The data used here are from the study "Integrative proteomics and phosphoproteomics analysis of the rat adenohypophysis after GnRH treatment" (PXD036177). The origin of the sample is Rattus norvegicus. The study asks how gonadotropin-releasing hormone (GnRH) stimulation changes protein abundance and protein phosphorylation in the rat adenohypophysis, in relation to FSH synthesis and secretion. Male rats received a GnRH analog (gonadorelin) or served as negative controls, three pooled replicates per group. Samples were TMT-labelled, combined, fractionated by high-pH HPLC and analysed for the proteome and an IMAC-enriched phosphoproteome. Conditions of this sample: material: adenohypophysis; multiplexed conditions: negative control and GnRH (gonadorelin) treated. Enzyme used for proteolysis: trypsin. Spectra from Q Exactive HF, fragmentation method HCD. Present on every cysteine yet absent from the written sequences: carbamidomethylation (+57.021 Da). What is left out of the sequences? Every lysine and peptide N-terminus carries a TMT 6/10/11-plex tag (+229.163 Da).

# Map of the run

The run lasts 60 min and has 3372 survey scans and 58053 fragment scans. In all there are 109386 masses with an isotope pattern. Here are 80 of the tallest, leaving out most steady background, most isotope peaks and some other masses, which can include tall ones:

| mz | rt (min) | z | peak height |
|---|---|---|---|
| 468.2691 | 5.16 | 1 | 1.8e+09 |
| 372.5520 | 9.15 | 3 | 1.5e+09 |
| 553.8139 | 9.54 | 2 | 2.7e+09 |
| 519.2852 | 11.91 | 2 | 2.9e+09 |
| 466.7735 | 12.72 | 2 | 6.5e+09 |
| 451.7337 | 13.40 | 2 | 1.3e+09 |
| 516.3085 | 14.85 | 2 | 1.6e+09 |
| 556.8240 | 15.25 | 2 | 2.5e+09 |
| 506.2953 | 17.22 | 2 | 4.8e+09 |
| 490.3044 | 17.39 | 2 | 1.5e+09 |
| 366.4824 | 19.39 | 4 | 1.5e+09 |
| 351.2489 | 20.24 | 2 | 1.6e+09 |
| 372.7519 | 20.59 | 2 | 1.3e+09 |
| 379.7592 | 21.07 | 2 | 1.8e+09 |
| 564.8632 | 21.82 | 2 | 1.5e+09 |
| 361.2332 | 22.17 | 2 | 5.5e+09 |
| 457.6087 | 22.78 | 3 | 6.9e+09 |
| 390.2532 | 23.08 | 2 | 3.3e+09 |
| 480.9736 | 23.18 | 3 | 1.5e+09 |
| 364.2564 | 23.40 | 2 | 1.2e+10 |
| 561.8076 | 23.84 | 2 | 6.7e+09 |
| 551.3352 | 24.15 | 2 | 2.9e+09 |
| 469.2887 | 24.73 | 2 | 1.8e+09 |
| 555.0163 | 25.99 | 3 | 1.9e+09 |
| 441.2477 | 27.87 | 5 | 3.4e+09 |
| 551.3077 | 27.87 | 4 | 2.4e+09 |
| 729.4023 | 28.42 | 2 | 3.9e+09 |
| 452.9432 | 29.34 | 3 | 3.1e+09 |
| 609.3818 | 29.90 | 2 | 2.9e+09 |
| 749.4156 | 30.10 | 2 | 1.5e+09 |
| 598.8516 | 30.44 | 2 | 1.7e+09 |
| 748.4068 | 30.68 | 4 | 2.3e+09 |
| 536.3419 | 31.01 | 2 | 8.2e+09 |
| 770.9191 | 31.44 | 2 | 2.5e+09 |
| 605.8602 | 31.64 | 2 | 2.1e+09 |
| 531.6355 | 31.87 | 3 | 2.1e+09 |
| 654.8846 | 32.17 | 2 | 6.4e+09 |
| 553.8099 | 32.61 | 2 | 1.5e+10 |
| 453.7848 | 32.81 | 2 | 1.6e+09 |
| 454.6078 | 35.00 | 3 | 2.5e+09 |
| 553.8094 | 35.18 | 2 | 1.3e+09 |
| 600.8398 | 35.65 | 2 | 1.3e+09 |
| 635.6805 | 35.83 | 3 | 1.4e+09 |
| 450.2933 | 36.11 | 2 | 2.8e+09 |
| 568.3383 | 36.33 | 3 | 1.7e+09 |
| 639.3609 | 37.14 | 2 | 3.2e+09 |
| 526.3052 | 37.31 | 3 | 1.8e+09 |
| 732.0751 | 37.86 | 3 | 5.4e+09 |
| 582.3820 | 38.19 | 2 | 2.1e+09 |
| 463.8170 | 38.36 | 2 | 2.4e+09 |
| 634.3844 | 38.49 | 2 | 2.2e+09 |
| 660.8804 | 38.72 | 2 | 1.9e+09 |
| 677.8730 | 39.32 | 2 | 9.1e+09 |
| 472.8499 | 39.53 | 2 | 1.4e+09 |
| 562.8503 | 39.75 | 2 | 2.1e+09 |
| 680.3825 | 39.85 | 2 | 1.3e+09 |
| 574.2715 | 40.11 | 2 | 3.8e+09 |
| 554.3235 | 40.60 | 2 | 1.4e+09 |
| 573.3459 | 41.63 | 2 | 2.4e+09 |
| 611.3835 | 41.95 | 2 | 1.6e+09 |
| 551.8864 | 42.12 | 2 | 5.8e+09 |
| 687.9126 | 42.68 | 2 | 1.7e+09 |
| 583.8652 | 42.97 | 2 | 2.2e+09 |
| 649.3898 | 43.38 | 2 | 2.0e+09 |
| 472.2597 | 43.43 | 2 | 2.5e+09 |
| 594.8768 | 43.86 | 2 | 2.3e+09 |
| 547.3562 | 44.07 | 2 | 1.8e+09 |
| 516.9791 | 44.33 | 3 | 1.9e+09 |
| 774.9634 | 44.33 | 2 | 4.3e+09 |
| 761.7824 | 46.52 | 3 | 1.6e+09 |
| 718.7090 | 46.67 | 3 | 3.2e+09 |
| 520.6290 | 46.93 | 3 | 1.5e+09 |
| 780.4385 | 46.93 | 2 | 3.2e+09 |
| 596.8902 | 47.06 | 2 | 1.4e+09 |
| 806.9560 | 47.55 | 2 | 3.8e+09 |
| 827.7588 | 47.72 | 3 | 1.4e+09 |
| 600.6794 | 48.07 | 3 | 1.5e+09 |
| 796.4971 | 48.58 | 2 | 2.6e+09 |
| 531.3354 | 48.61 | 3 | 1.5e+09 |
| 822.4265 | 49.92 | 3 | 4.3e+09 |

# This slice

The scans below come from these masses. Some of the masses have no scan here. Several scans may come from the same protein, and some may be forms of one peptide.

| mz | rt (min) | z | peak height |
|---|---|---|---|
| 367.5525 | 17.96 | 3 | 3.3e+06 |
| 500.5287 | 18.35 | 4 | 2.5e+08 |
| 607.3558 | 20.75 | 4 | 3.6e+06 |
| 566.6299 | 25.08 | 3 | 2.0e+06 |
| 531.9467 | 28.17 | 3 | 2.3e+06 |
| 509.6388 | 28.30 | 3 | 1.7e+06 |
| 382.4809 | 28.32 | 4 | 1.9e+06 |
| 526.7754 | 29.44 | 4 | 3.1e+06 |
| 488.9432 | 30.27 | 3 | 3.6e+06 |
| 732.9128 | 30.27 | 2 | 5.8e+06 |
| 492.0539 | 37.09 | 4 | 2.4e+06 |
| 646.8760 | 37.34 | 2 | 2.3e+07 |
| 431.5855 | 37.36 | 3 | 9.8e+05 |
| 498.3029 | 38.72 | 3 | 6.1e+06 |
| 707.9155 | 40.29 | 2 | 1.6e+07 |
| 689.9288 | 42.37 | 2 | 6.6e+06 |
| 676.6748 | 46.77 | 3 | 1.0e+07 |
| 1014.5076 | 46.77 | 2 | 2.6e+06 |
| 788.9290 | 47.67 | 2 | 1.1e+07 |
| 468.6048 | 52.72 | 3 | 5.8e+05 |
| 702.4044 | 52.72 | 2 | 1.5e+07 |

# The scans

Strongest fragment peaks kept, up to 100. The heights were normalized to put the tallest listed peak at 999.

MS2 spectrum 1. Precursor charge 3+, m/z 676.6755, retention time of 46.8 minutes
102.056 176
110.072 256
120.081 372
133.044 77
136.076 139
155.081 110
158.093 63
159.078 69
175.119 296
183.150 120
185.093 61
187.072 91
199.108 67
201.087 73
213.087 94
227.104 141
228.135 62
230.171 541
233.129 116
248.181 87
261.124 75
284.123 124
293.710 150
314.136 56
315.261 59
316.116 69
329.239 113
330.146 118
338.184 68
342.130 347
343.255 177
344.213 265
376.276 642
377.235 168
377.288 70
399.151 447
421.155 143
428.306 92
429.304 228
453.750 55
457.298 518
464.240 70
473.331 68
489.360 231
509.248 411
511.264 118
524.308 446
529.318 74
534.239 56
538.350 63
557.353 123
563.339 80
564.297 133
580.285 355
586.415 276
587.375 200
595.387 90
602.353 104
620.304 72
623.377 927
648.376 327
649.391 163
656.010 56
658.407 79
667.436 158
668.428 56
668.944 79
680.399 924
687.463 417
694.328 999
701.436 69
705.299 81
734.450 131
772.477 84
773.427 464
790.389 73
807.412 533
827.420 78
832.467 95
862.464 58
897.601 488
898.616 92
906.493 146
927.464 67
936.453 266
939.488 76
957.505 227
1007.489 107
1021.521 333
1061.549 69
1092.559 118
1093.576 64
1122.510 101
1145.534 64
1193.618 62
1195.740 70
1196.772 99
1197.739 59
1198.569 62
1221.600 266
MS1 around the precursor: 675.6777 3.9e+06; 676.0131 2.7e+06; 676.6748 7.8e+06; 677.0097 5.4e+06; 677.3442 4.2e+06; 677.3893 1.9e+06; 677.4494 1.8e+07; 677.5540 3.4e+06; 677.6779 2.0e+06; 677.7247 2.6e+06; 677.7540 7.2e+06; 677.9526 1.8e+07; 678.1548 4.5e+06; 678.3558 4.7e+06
Best match: FFVGPEDAEINAGNYR
Est. probability: 0.99
From: Inositol hexakisphosphate and diphosphoinositol-pentakisphosphate kinase (Ppip5k2, A0ABK0LQY2)
Annotated peaks:
102.056 immonium E
120.081 immonium F
136.076 immonium Y
158.093 y1-NH3
175.119 y1
230.171 cleaved tag
284.123 GPE internal
316.116 EDA internal
338.184 y2
342.130 PED internal
377.235 b1
399.151 GPED internal
509.248 y4
524.308 b2
580.285 y5
595.387 a3
623.377 b3
680.399 b4
694.328 y6
790.389 y7-NH3
807.412 y7
906.493 b6
936.453 y8
1007.489 y9
1021.521 b7
1092.559 b8
1122.510 y10
1221.600 b9

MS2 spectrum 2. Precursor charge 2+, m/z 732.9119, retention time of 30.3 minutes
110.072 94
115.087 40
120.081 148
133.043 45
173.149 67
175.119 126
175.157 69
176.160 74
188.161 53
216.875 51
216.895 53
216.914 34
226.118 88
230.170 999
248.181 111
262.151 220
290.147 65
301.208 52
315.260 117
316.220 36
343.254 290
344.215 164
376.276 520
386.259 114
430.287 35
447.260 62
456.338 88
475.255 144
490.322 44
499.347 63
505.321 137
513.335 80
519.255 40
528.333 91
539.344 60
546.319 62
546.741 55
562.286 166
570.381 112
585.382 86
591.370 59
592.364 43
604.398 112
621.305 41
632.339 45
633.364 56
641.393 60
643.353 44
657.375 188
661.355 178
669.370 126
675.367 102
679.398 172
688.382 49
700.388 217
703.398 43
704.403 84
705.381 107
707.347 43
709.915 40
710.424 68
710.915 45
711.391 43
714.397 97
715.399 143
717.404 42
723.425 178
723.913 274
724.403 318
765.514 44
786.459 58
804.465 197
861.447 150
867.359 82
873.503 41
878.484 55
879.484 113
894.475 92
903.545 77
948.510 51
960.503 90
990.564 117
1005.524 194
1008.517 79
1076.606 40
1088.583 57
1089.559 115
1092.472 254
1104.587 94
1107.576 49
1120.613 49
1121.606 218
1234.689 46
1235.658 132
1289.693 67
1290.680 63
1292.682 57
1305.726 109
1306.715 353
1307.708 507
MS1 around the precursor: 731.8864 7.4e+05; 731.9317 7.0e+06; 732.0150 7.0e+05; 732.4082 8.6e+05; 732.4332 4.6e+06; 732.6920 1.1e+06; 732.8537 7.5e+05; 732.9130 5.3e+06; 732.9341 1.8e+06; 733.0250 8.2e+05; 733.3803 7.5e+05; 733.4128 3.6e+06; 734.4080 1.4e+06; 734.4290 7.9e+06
Best match: NMSVAEVEK
Est. probability: 0.99
From: Methionine synthase (Mtr, Q9Z2Q4)
Annotated peaks:
230.170 cleaved tag
316.220 a1
344.215 b1
376.276 y1
447.260 a2
475.255 b2
505.321 y2
562.286 b3
604.398 y3
633.364 a4
643.353 b4-H2O
661.355 b4
723.913 precursor-H2O++
724.403 precursor-NH3++
786.459 y5-H2O
804.465 y5
861.447 b6
903.545 y6
960.503 b7
990.564 y7
1089.559 b8
1104.587 y8-NH3
1121.606 y8

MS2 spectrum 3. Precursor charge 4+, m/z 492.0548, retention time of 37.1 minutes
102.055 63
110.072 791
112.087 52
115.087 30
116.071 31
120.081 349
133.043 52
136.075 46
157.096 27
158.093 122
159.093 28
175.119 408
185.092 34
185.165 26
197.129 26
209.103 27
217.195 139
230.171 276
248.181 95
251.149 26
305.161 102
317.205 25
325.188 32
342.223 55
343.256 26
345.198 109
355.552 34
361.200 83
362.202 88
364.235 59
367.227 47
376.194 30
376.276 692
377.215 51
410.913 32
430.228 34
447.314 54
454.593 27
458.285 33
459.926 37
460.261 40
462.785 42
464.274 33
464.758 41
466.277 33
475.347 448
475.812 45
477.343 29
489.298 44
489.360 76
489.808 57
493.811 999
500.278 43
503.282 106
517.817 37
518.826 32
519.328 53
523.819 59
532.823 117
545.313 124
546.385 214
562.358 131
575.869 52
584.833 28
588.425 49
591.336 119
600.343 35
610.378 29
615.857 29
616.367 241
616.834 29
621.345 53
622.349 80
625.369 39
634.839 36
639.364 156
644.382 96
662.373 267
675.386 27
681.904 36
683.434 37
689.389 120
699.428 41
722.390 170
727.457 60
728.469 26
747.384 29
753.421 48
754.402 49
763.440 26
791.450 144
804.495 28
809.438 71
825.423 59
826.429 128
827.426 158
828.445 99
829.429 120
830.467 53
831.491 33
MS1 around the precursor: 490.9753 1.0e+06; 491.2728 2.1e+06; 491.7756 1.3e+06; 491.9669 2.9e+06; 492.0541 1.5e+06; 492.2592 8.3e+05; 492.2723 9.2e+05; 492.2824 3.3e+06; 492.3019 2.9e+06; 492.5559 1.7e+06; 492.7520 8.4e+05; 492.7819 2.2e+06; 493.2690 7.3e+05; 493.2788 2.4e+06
Best match: RLIDLHSPSEIVK
Est. probability: 0.30
From: Small ribosomal subunit protein uS10 (Rps20, P60868), if the peptide is right
Annotated peaks:
102.055 immonium E
110.072 immonium H
112.087 immonium R-NH3
230.171 cleaved tag
355.552 b7+++
364.235 b4++
376.276 y1
459.926 b10+++
460.261 b10+++ isotope
475.347 y2
523.819 b7-H2O++
532.823 b7++
588.425 y3
615.857 b9-H2O++
689.389 b10++
727.457 b4
804.495 y5

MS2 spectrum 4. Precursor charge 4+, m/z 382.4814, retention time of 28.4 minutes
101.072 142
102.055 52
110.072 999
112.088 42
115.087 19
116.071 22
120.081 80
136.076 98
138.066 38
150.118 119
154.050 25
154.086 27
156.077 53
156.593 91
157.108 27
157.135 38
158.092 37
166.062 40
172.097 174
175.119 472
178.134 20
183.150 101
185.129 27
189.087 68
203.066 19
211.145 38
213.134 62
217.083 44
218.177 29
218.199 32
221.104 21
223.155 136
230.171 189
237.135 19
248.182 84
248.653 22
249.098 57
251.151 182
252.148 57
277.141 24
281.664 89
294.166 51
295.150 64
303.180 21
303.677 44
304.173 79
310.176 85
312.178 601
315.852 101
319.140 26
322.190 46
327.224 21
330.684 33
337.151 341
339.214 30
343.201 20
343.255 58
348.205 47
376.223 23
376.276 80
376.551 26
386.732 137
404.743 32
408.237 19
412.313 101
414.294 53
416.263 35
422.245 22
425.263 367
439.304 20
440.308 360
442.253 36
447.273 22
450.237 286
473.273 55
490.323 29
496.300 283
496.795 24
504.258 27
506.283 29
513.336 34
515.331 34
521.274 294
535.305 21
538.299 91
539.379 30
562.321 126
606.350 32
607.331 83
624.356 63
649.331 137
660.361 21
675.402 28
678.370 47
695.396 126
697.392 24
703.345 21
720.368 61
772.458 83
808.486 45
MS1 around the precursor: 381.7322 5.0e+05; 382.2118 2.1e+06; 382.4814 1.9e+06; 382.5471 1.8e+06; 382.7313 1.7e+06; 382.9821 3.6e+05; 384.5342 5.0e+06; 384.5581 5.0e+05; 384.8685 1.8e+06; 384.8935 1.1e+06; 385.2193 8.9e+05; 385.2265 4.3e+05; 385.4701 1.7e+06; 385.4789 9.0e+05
Best match: PLVSEPIHIHR
Est. probability: 0.99
From: Inositol hexakisphosphate and diphosphoinositol-pentakisphosphate kinase (Ppip5k2, A0ABK0LQY2)
Annotated peaks:
102.055 immonium E
110.072 immonium H
112.088 immonium R-NH3
156.593 y2++
157.108 y1-H2O
158.092 y1-NH3
175.119 y1
183.150 PI-CO internal
189.087 SE-CO internal
211.145 PI internal
213.134 y3++
217.083 SE internal
223.155 IH-CO internal
230.171 cleaved tag
251.151 IH internal
281.664 y4++
294.166 y2-H2O
295.150 y2-NH3
312.178 y2
327.224 b1
348.205 PIH internal
386.732 y6++
408.237 y3-NH3
412.313 a2
425.263 y3
440.308 b2
442.253 y7-H2O++
539.379 b3
562.321 y4
675.402 y5
772.458 y6

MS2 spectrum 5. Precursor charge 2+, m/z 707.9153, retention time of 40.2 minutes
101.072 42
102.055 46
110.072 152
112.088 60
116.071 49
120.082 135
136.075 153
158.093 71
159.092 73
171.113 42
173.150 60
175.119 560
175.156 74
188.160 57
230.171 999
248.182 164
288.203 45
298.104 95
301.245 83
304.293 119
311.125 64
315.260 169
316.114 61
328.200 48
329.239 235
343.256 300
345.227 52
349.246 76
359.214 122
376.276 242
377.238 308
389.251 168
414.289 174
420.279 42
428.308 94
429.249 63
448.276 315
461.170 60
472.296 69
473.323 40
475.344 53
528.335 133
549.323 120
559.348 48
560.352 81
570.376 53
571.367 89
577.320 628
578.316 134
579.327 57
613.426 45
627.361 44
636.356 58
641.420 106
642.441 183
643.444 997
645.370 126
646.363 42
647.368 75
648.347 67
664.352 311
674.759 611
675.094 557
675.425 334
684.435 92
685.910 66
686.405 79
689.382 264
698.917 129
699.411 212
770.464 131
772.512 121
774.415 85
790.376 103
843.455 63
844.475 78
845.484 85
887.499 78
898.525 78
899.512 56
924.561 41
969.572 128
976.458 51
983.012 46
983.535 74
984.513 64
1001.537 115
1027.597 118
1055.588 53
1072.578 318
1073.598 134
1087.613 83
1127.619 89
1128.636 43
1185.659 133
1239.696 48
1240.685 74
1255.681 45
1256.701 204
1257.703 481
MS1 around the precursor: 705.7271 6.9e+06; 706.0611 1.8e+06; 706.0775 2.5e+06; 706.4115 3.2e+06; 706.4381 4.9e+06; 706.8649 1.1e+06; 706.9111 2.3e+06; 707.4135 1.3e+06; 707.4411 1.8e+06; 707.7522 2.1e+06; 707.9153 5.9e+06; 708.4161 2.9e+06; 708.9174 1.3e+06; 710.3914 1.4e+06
Best match: LANIEQATGIR
Est. probability: 0.99
From: Methionine synthase (Mtr, Q9Z2Q4)
Annotated peaks:
101.072 immonium Q
102.055 immonium E
112.088 immonium R-NH3
158.093 y1-NH3
175.119 y1
230.171 cleaved tag
288.203 y2
315.260 a1
328.200 y3-NH3
343.256 b1
345.227 y3
414.289 b2
429.249 y4-NH3
528.335 b3
613.426 a4
627.361 y6-H2O
641.420 b4
645.370 y6
698.917 precursor-H2O++
699.411 precursor-NH3++
770.464 b5
774.415 y7
887.499 y8
898.525 b6
969.572 b7
983.535 y9-H2O
984.513 y9-NH3
1001.537 y9
1072.578 y10
1127.619 b9

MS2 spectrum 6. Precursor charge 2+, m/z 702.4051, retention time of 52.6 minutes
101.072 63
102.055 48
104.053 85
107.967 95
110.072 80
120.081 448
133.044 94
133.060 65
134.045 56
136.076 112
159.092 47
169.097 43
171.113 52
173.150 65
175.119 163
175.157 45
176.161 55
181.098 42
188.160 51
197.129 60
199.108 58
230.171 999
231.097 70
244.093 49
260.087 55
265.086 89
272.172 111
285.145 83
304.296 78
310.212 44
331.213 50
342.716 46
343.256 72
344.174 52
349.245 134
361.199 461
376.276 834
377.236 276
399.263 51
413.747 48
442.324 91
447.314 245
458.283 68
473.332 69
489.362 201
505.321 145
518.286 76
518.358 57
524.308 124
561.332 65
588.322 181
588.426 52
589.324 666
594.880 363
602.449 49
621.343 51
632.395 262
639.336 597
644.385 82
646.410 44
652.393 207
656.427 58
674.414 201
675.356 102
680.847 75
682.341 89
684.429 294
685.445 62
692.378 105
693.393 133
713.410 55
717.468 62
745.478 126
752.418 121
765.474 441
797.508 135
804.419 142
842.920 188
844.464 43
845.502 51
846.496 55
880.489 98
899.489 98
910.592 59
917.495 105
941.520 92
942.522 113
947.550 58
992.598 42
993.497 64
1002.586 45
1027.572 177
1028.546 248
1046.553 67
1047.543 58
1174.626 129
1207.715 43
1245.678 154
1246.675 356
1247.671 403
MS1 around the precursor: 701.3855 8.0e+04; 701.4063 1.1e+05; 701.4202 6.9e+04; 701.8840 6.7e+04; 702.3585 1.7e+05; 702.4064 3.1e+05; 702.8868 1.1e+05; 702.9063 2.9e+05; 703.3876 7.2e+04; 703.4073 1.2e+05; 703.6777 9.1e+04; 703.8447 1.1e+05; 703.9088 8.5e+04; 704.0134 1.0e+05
Best match: FFDLFEK
Est. probability: 0.99
From: Inositol hexakisphosphate and diphosphoinositol-pentakisphosphate kinase (Ppip5k2, A0ABK0LQY2)
Annotated peaks:
102.055 immonium E
120.081 immonium F
230.171 cleaved tag
349.245 a1
376.276 y1
377.236 b1
505.321 y2
524.308 b2
639.336 b3
652.393 y3
693.393 precursor-H2O++
752.418 b4
765.474 y4
880.489 y5
899.489 b5
1027.572 y6
1028.546 b6

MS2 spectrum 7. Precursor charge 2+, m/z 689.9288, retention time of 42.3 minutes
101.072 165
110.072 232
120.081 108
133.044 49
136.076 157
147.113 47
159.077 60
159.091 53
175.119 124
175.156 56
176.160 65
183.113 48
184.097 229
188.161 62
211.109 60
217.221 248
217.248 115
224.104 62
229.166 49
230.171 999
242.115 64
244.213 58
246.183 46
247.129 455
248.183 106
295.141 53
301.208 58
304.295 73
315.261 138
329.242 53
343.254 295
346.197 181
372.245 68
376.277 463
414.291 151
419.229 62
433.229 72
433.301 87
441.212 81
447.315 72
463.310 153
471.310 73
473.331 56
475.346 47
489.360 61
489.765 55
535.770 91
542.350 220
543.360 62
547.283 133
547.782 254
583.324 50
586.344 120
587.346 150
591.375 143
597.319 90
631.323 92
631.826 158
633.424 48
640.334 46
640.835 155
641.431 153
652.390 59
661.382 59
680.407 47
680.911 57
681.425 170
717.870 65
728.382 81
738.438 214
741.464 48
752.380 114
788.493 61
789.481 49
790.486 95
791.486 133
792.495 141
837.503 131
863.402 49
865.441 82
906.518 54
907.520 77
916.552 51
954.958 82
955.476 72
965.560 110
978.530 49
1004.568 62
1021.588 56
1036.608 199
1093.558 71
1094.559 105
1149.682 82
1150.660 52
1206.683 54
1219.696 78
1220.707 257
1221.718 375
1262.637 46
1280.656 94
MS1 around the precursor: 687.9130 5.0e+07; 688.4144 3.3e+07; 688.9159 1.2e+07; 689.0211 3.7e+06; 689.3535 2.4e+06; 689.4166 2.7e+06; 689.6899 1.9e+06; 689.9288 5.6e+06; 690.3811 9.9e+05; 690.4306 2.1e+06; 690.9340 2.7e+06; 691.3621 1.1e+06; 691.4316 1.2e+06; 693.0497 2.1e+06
Best match: LAQVFQSK
Est. probability: 0.99
From: Adenylate cyclase type 6 (Adcy6, Q03343)
Annotated peaks:
101.072 immonium Q
120.081 immonium F
230.171 cleaved tag
315.261 a1
343.254 b1
376.277 y1
414.291 b2
463.310 y2
542.350 b3
591.375 y3
641.431 b4
680.911 precursor-H2O++
681.425 precursor-NH3++
738.438 y4
788.493 b5
837.503 y5
916.552 b6
965.560 y6
1036.608 y7

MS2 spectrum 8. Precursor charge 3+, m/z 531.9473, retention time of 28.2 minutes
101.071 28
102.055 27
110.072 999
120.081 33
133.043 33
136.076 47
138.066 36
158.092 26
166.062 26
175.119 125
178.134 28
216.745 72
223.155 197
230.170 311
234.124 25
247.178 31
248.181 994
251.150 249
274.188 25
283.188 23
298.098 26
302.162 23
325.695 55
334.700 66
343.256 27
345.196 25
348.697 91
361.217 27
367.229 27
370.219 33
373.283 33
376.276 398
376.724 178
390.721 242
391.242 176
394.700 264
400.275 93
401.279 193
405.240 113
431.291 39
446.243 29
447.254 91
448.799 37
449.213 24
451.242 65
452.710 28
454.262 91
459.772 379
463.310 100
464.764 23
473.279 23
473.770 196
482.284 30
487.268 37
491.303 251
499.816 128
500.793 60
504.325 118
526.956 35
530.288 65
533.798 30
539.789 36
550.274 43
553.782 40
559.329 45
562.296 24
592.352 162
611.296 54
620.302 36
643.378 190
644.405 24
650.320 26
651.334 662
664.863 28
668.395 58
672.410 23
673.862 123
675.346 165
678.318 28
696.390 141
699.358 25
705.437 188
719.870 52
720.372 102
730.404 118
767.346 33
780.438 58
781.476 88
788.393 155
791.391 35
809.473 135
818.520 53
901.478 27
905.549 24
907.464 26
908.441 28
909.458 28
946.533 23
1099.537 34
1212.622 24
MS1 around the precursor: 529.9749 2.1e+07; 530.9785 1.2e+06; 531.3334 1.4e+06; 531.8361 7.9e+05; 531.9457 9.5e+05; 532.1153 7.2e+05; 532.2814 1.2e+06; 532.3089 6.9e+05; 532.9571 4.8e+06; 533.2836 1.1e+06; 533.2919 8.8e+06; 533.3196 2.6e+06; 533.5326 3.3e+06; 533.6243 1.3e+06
Best match: no reliable match

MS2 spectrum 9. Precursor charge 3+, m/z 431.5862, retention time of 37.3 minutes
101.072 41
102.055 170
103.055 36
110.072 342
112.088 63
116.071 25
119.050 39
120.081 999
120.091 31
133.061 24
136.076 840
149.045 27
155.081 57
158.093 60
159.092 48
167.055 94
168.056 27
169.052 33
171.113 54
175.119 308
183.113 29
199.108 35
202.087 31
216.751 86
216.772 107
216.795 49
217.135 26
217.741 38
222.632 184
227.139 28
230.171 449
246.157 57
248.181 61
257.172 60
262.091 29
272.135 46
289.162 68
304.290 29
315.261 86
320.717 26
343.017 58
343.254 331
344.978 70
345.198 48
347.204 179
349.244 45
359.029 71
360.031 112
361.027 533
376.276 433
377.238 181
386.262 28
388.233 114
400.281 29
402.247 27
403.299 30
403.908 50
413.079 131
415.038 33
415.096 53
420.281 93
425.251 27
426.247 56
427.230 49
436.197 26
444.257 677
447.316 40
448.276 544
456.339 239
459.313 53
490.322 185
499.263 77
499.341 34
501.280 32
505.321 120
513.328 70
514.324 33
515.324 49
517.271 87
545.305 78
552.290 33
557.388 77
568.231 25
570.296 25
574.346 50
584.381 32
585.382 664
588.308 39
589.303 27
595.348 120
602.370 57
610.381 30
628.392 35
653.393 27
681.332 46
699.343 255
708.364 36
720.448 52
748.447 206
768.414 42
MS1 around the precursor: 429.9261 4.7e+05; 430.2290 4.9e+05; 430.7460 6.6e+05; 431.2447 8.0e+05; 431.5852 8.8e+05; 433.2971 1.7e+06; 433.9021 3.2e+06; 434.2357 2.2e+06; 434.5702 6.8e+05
Best match: LLEYTPTAR
Est. probability: 0.99
From: Glycogen synthase kinase-3 beta (Gsk3b, P18266)
Annotated peaks:
102.055 immonium E
112.088 immonium R-NH3
136.076 immonium Y
158.093 y1-NH3
175.119 y1
222.632 y4++
230.171 cleaved tag
246.157 y2
315.261 a1
343.254 b1
347.204 y3
426.247 y4-H2O
427.230 y4-NH3
444.257 y4
456.339 b2
545.305 y5
557.388 a3
585.382 b3
708.364 y6
720.448 a4
748.447 b4

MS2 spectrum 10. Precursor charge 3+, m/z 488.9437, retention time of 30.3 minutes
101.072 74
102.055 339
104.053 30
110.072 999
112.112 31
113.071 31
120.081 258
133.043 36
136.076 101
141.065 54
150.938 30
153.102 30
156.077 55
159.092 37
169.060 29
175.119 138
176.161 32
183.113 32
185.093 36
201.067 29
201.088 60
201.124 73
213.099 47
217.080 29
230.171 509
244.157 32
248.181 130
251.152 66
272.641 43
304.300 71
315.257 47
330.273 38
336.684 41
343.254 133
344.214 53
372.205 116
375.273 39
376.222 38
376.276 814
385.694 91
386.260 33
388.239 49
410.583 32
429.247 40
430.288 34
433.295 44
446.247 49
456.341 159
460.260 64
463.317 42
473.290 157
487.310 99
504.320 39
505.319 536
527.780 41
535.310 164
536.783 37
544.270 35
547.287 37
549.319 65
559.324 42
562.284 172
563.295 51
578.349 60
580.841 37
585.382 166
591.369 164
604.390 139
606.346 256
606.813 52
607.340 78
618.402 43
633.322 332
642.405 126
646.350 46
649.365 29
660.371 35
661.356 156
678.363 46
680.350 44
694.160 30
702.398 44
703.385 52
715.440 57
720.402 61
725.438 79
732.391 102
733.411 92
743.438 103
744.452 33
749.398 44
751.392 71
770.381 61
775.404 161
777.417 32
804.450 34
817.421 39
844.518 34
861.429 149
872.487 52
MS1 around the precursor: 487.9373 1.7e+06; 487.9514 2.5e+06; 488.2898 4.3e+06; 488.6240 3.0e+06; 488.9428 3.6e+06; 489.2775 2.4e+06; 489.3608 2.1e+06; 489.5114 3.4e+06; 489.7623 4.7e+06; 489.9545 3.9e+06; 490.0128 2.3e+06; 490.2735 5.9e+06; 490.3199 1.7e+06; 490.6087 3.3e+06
Same neutral mass as scan 2, at another charge and at about the same time. The peaks in common include that scan's b1, b3, b4, b6, y1, y2 and y3.
Best match: NMSVAEVEK
Est. probability: 0.99
From: Methionine synthase (Mtr, Q9Z2Q4)
Annotated peaks:
102.055 immonium E
104.053 immonium M
230.171 cleaved tag
244.157 y2-H2O++
344.214 b1
376.276 y1
487.310 y2-H2O
505.319 y2
544.270 b3-H2O
562.284 b3
604.390 y3
661.356 b4
732.391 b5
861.429 b6

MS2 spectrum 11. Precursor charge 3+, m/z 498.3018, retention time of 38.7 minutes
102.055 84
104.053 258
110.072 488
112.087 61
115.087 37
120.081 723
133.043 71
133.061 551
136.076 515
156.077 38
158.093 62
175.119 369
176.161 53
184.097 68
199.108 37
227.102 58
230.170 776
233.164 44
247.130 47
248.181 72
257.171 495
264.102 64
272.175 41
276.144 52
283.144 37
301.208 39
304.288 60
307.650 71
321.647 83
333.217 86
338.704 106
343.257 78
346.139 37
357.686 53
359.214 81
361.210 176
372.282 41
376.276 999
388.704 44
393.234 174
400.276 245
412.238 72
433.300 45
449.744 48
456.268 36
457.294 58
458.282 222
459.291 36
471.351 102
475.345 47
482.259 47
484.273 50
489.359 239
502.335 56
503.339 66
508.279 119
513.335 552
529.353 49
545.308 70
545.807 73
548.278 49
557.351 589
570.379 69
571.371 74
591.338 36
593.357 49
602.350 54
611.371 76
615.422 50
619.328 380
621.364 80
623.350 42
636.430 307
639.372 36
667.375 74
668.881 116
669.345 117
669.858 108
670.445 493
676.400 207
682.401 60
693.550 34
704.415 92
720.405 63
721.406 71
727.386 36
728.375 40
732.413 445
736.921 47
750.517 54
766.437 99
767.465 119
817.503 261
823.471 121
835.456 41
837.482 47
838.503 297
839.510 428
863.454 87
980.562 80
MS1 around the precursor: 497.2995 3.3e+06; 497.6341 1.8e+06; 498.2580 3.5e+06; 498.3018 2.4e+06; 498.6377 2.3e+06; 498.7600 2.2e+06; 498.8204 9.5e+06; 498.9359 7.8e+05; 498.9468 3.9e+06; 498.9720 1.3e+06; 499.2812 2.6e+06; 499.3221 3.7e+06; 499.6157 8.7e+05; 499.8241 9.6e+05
Best match: EVVIFYHK
Est. probability: 0.99
From: Rieske domain-containing protein (Rfesd, A6I4F6)
Annotated peaks:
102.055 immonium E
110.072 immonium H
120.081 immonium F
136.076 immonium Y
230.170 cleaved tag
257.171 y2++
338.704 y3++
359.214 b1
376.276 y1
412.238 y4++
458.282 b2
513.335 y2
529.353 a3
557.351 b3
676.400 y3
817.503 b5
823.471 y4
980.562 b6

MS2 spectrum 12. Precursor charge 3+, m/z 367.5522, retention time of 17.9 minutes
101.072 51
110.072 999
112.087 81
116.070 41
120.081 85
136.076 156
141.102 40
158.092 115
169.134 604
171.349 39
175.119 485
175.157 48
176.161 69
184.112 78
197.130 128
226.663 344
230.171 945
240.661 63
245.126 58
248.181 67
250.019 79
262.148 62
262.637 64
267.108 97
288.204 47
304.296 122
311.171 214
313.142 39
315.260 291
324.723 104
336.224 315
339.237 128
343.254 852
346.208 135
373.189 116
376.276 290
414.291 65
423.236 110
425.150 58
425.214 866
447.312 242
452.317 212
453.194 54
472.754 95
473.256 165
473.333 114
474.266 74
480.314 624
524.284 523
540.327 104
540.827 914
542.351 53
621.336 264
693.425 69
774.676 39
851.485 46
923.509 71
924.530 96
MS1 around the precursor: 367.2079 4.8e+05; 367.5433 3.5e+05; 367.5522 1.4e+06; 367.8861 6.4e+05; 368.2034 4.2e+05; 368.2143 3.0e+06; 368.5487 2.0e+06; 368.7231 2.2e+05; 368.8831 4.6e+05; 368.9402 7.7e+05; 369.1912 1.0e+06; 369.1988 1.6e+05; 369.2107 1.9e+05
Best match: LHPVYSR
Est. probability: 0.99
From: Inositol hexakisphosphate and diphosphoinositol-pentakisphosphate kinase (Ppip5k2, A0ABK0LQY2)
Annotated peaks:
110.072 immonium H
112.087 immonium R-NH3
136.076 immonium Y
158.092 y1-NH3
169.134 PV-CO internal
175.119 y1
197.130 PV internal
230.171 cleaved tag
240.661 b2++
245.126 y2-NH3
262.148 y2
311.171 y5++
315.260 a1
343.254 b1
425.214 y3
452.317 a2
480.314 b2
524.284 y4
621.336 y5

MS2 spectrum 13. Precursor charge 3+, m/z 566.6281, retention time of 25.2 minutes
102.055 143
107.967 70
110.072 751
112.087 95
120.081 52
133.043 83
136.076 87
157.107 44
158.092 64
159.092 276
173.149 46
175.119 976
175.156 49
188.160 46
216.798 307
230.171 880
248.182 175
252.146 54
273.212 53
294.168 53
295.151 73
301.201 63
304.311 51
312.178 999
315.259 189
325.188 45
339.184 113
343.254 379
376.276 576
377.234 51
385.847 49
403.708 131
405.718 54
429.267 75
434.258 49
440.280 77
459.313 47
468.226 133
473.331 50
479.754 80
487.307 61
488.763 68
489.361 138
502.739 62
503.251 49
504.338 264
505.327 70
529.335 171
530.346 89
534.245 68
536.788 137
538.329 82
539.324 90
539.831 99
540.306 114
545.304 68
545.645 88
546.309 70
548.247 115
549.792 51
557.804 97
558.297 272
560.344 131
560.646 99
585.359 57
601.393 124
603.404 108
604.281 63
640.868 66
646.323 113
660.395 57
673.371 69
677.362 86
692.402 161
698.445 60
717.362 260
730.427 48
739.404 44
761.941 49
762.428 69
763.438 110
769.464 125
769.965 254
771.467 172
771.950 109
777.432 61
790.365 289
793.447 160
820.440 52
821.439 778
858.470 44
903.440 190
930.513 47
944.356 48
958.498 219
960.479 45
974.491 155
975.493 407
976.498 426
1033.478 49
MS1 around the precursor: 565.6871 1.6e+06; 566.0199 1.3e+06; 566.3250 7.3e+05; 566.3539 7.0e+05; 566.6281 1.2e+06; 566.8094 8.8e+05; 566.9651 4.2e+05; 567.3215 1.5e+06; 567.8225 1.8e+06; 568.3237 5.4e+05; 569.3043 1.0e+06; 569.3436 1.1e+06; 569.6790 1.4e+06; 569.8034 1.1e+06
Best match: FYHEECVQK
Est. probability: 0.99
From: Histone-lysine N-methyltransferase, H3 lysine-36 specific (Nsd1, A0A8I6AMN8)
Annotated peaks:
102.055 immonium E
110.072 immonium H
120.081 immonium F
133.043 immonium C(cam)
136.076 immonium Y
230.171 cleaved tag
339.184 b3++
376.276 y1
377.234 b1
403.708 b4++
468.226 b5++
487.307 y2-NH3
504.338 y2
540.306 b2
548.247 b6++
603.404 y3
677.362 b3
763.438 y4

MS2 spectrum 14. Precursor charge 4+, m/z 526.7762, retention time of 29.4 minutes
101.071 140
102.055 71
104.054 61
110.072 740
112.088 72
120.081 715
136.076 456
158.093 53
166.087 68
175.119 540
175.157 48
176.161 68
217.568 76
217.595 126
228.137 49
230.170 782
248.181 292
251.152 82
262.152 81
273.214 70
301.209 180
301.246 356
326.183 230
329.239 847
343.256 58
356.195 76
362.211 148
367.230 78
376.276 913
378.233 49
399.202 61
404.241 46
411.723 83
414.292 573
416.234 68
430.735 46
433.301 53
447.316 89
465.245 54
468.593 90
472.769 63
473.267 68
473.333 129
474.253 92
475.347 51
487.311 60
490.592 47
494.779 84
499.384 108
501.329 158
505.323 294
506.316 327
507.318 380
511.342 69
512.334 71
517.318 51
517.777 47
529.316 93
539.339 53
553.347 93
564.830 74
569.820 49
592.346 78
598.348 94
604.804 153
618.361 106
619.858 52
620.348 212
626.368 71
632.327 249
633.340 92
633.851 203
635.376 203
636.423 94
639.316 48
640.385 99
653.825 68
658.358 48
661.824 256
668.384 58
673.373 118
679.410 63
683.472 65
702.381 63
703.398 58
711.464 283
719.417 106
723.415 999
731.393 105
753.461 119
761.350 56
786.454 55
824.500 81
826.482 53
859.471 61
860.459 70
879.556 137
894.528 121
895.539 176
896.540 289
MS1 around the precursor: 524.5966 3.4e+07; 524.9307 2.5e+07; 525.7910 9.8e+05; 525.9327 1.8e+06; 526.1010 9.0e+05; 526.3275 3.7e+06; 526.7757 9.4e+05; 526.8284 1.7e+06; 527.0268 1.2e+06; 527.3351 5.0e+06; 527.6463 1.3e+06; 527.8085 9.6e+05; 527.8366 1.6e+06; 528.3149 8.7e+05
Best match: HINEHSFNNFQMK
Est. probability: 0.99
From: Adenylate cyclase type 6 (Adcy6, Q03343)
Annotated peaks:
101.071 immonium Q
102.055 immonium E
104.054 immonium M
110.072 immonium H
120.081 immonium F
230.170 cleaved tag
367.230 b1
376.276 y1
430.735 b5++
465.245 b6-H2O++
474.253 b6++
507.318 y2
604.804 b8++
635.376 y3
661.824 b9++
860.459 b5

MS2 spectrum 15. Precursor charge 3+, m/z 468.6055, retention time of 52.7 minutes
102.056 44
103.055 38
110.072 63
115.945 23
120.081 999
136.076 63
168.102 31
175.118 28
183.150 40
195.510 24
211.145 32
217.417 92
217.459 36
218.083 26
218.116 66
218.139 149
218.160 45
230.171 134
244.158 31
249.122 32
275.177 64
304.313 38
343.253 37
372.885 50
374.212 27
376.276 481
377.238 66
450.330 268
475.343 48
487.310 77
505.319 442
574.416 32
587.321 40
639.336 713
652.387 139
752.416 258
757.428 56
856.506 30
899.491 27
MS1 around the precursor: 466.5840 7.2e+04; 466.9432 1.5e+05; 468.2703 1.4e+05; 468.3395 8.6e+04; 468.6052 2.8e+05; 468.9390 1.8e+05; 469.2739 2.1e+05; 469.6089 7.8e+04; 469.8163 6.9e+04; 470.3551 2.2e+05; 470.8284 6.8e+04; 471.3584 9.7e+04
Same neutral mass as scan 6, in a different charge state and at about the same time. Recurring here: that scan's b1, b3, b4, b5, y1, y2 and y3.
Best match: FFDLFEK
Est. probability: 0.98
From: Inositol hexakisphosphate and diphosphoinositol-pentakisphosphate kinase (Ppip5k2, A0ABK0LQY2)
Annotated peaks:
102.056 immonium E
120.081 immonium F
230.171 cleaved tag
244.158 y2-H2O++
376.276 y1
377.238 b1
487.310 y2-H2O
505.319 y2
639.336 b3
652.387 y3
752.416 b4
899.491 b5

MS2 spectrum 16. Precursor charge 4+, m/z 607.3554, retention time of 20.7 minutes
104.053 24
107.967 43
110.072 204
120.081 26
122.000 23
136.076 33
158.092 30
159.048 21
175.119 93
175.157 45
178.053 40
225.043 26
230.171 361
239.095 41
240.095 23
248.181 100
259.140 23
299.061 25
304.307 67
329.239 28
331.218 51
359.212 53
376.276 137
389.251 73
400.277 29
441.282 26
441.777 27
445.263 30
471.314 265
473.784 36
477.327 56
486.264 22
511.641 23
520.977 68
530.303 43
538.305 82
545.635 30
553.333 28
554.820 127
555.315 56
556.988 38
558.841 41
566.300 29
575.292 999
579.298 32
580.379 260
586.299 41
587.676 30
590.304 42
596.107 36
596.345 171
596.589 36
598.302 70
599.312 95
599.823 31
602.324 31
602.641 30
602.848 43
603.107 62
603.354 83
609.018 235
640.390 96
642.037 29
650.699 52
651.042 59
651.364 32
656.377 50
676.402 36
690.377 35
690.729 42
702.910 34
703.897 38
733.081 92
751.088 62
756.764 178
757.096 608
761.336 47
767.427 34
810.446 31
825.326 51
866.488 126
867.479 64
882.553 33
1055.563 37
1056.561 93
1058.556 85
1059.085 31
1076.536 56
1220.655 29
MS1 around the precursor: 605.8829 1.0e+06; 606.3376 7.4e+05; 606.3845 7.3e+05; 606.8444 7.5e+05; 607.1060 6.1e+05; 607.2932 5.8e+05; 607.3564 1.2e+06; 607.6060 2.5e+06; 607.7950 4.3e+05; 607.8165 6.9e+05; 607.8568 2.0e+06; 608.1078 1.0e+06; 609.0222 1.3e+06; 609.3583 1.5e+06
Best match: no peptide assigned

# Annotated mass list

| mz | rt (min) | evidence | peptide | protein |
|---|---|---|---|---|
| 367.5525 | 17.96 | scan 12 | LHPVYSR | Ppip5k2 |
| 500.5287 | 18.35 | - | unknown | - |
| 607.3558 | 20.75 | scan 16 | unknown | - |
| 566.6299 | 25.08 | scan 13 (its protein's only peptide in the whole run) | FYHEECVQK | Nsd1 (rests on one peptide) |
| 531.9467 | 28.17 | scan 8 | unknown | - |
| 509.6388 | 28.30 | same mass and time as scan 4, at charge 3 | PLVSEPIHIHR | Ppip5k2 |
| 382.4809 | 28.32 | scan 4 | PLVSEPIHIHR | Ppip5k2 |
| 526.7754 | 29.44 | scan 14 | HINEHSFNNFQMK | Adcy6 |
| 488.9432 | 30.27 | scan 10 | NMSVAEVEK | Mtr |
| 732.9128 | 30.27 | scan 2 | NMSVAEVEK | Mtr |
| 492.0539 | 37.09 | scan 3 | RLIDLHSPSEIVK (only a guess) | Rps20, if the peptide is right |
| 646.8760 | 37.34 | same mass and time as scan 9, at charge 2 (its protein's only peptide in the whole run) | LLEYTPTAR | Gsk3b (rests on one peptide) |
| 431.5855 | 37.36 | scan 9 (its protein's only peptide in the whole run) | LLEYTPTAR | Gsk3b (rests on one peptide) |
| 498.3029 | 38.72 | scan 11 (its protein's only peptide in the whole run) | EVVIFYHK | Rfesd (rests on one peptide) |
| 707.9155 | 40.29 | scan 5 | LANIEQATGIR | Mtr |
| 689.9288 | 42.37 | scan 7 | LAQVFQSK | Adcy6 |
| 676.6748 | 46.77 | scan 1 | FFVGPEDAEINAGNYR | Ppip5k2 |
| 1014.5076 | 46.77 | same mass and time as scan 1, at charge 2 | FFVGPEDAEINAGNYR | Ppip5k2 |
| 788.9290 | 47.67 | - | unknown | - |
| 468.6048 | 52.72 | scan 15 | FFDLFEK | Ppip5k2 |
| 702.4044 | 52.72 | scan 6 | FFDLFEK | Ppip5k2 |

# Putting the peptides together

- Scans 1, 4, 6, 12 and 15: 4 peptides of Inositol hexakisphosphate and diphosphoinositol-pentakisphosphate kinase (Ppip5k2, A0ABK0LQY2). These scans cover residues 7-22, 407-413, 802-808 and 949-959 of its 1242 residues.
- Scans 2, 5 and 10: 2 peptides of Methionine synthase (Mtr, Q9Z2Q4). These scans cover residues 1180-1190 and 1234-1242 of its 1253 residues.
- Scans 7 and 14: 2 peptides of Adenylate cyclase type 6 (Adcy6, Q03343). These scans cover residues 120-127 and 1070-1082 of its 1166 residues.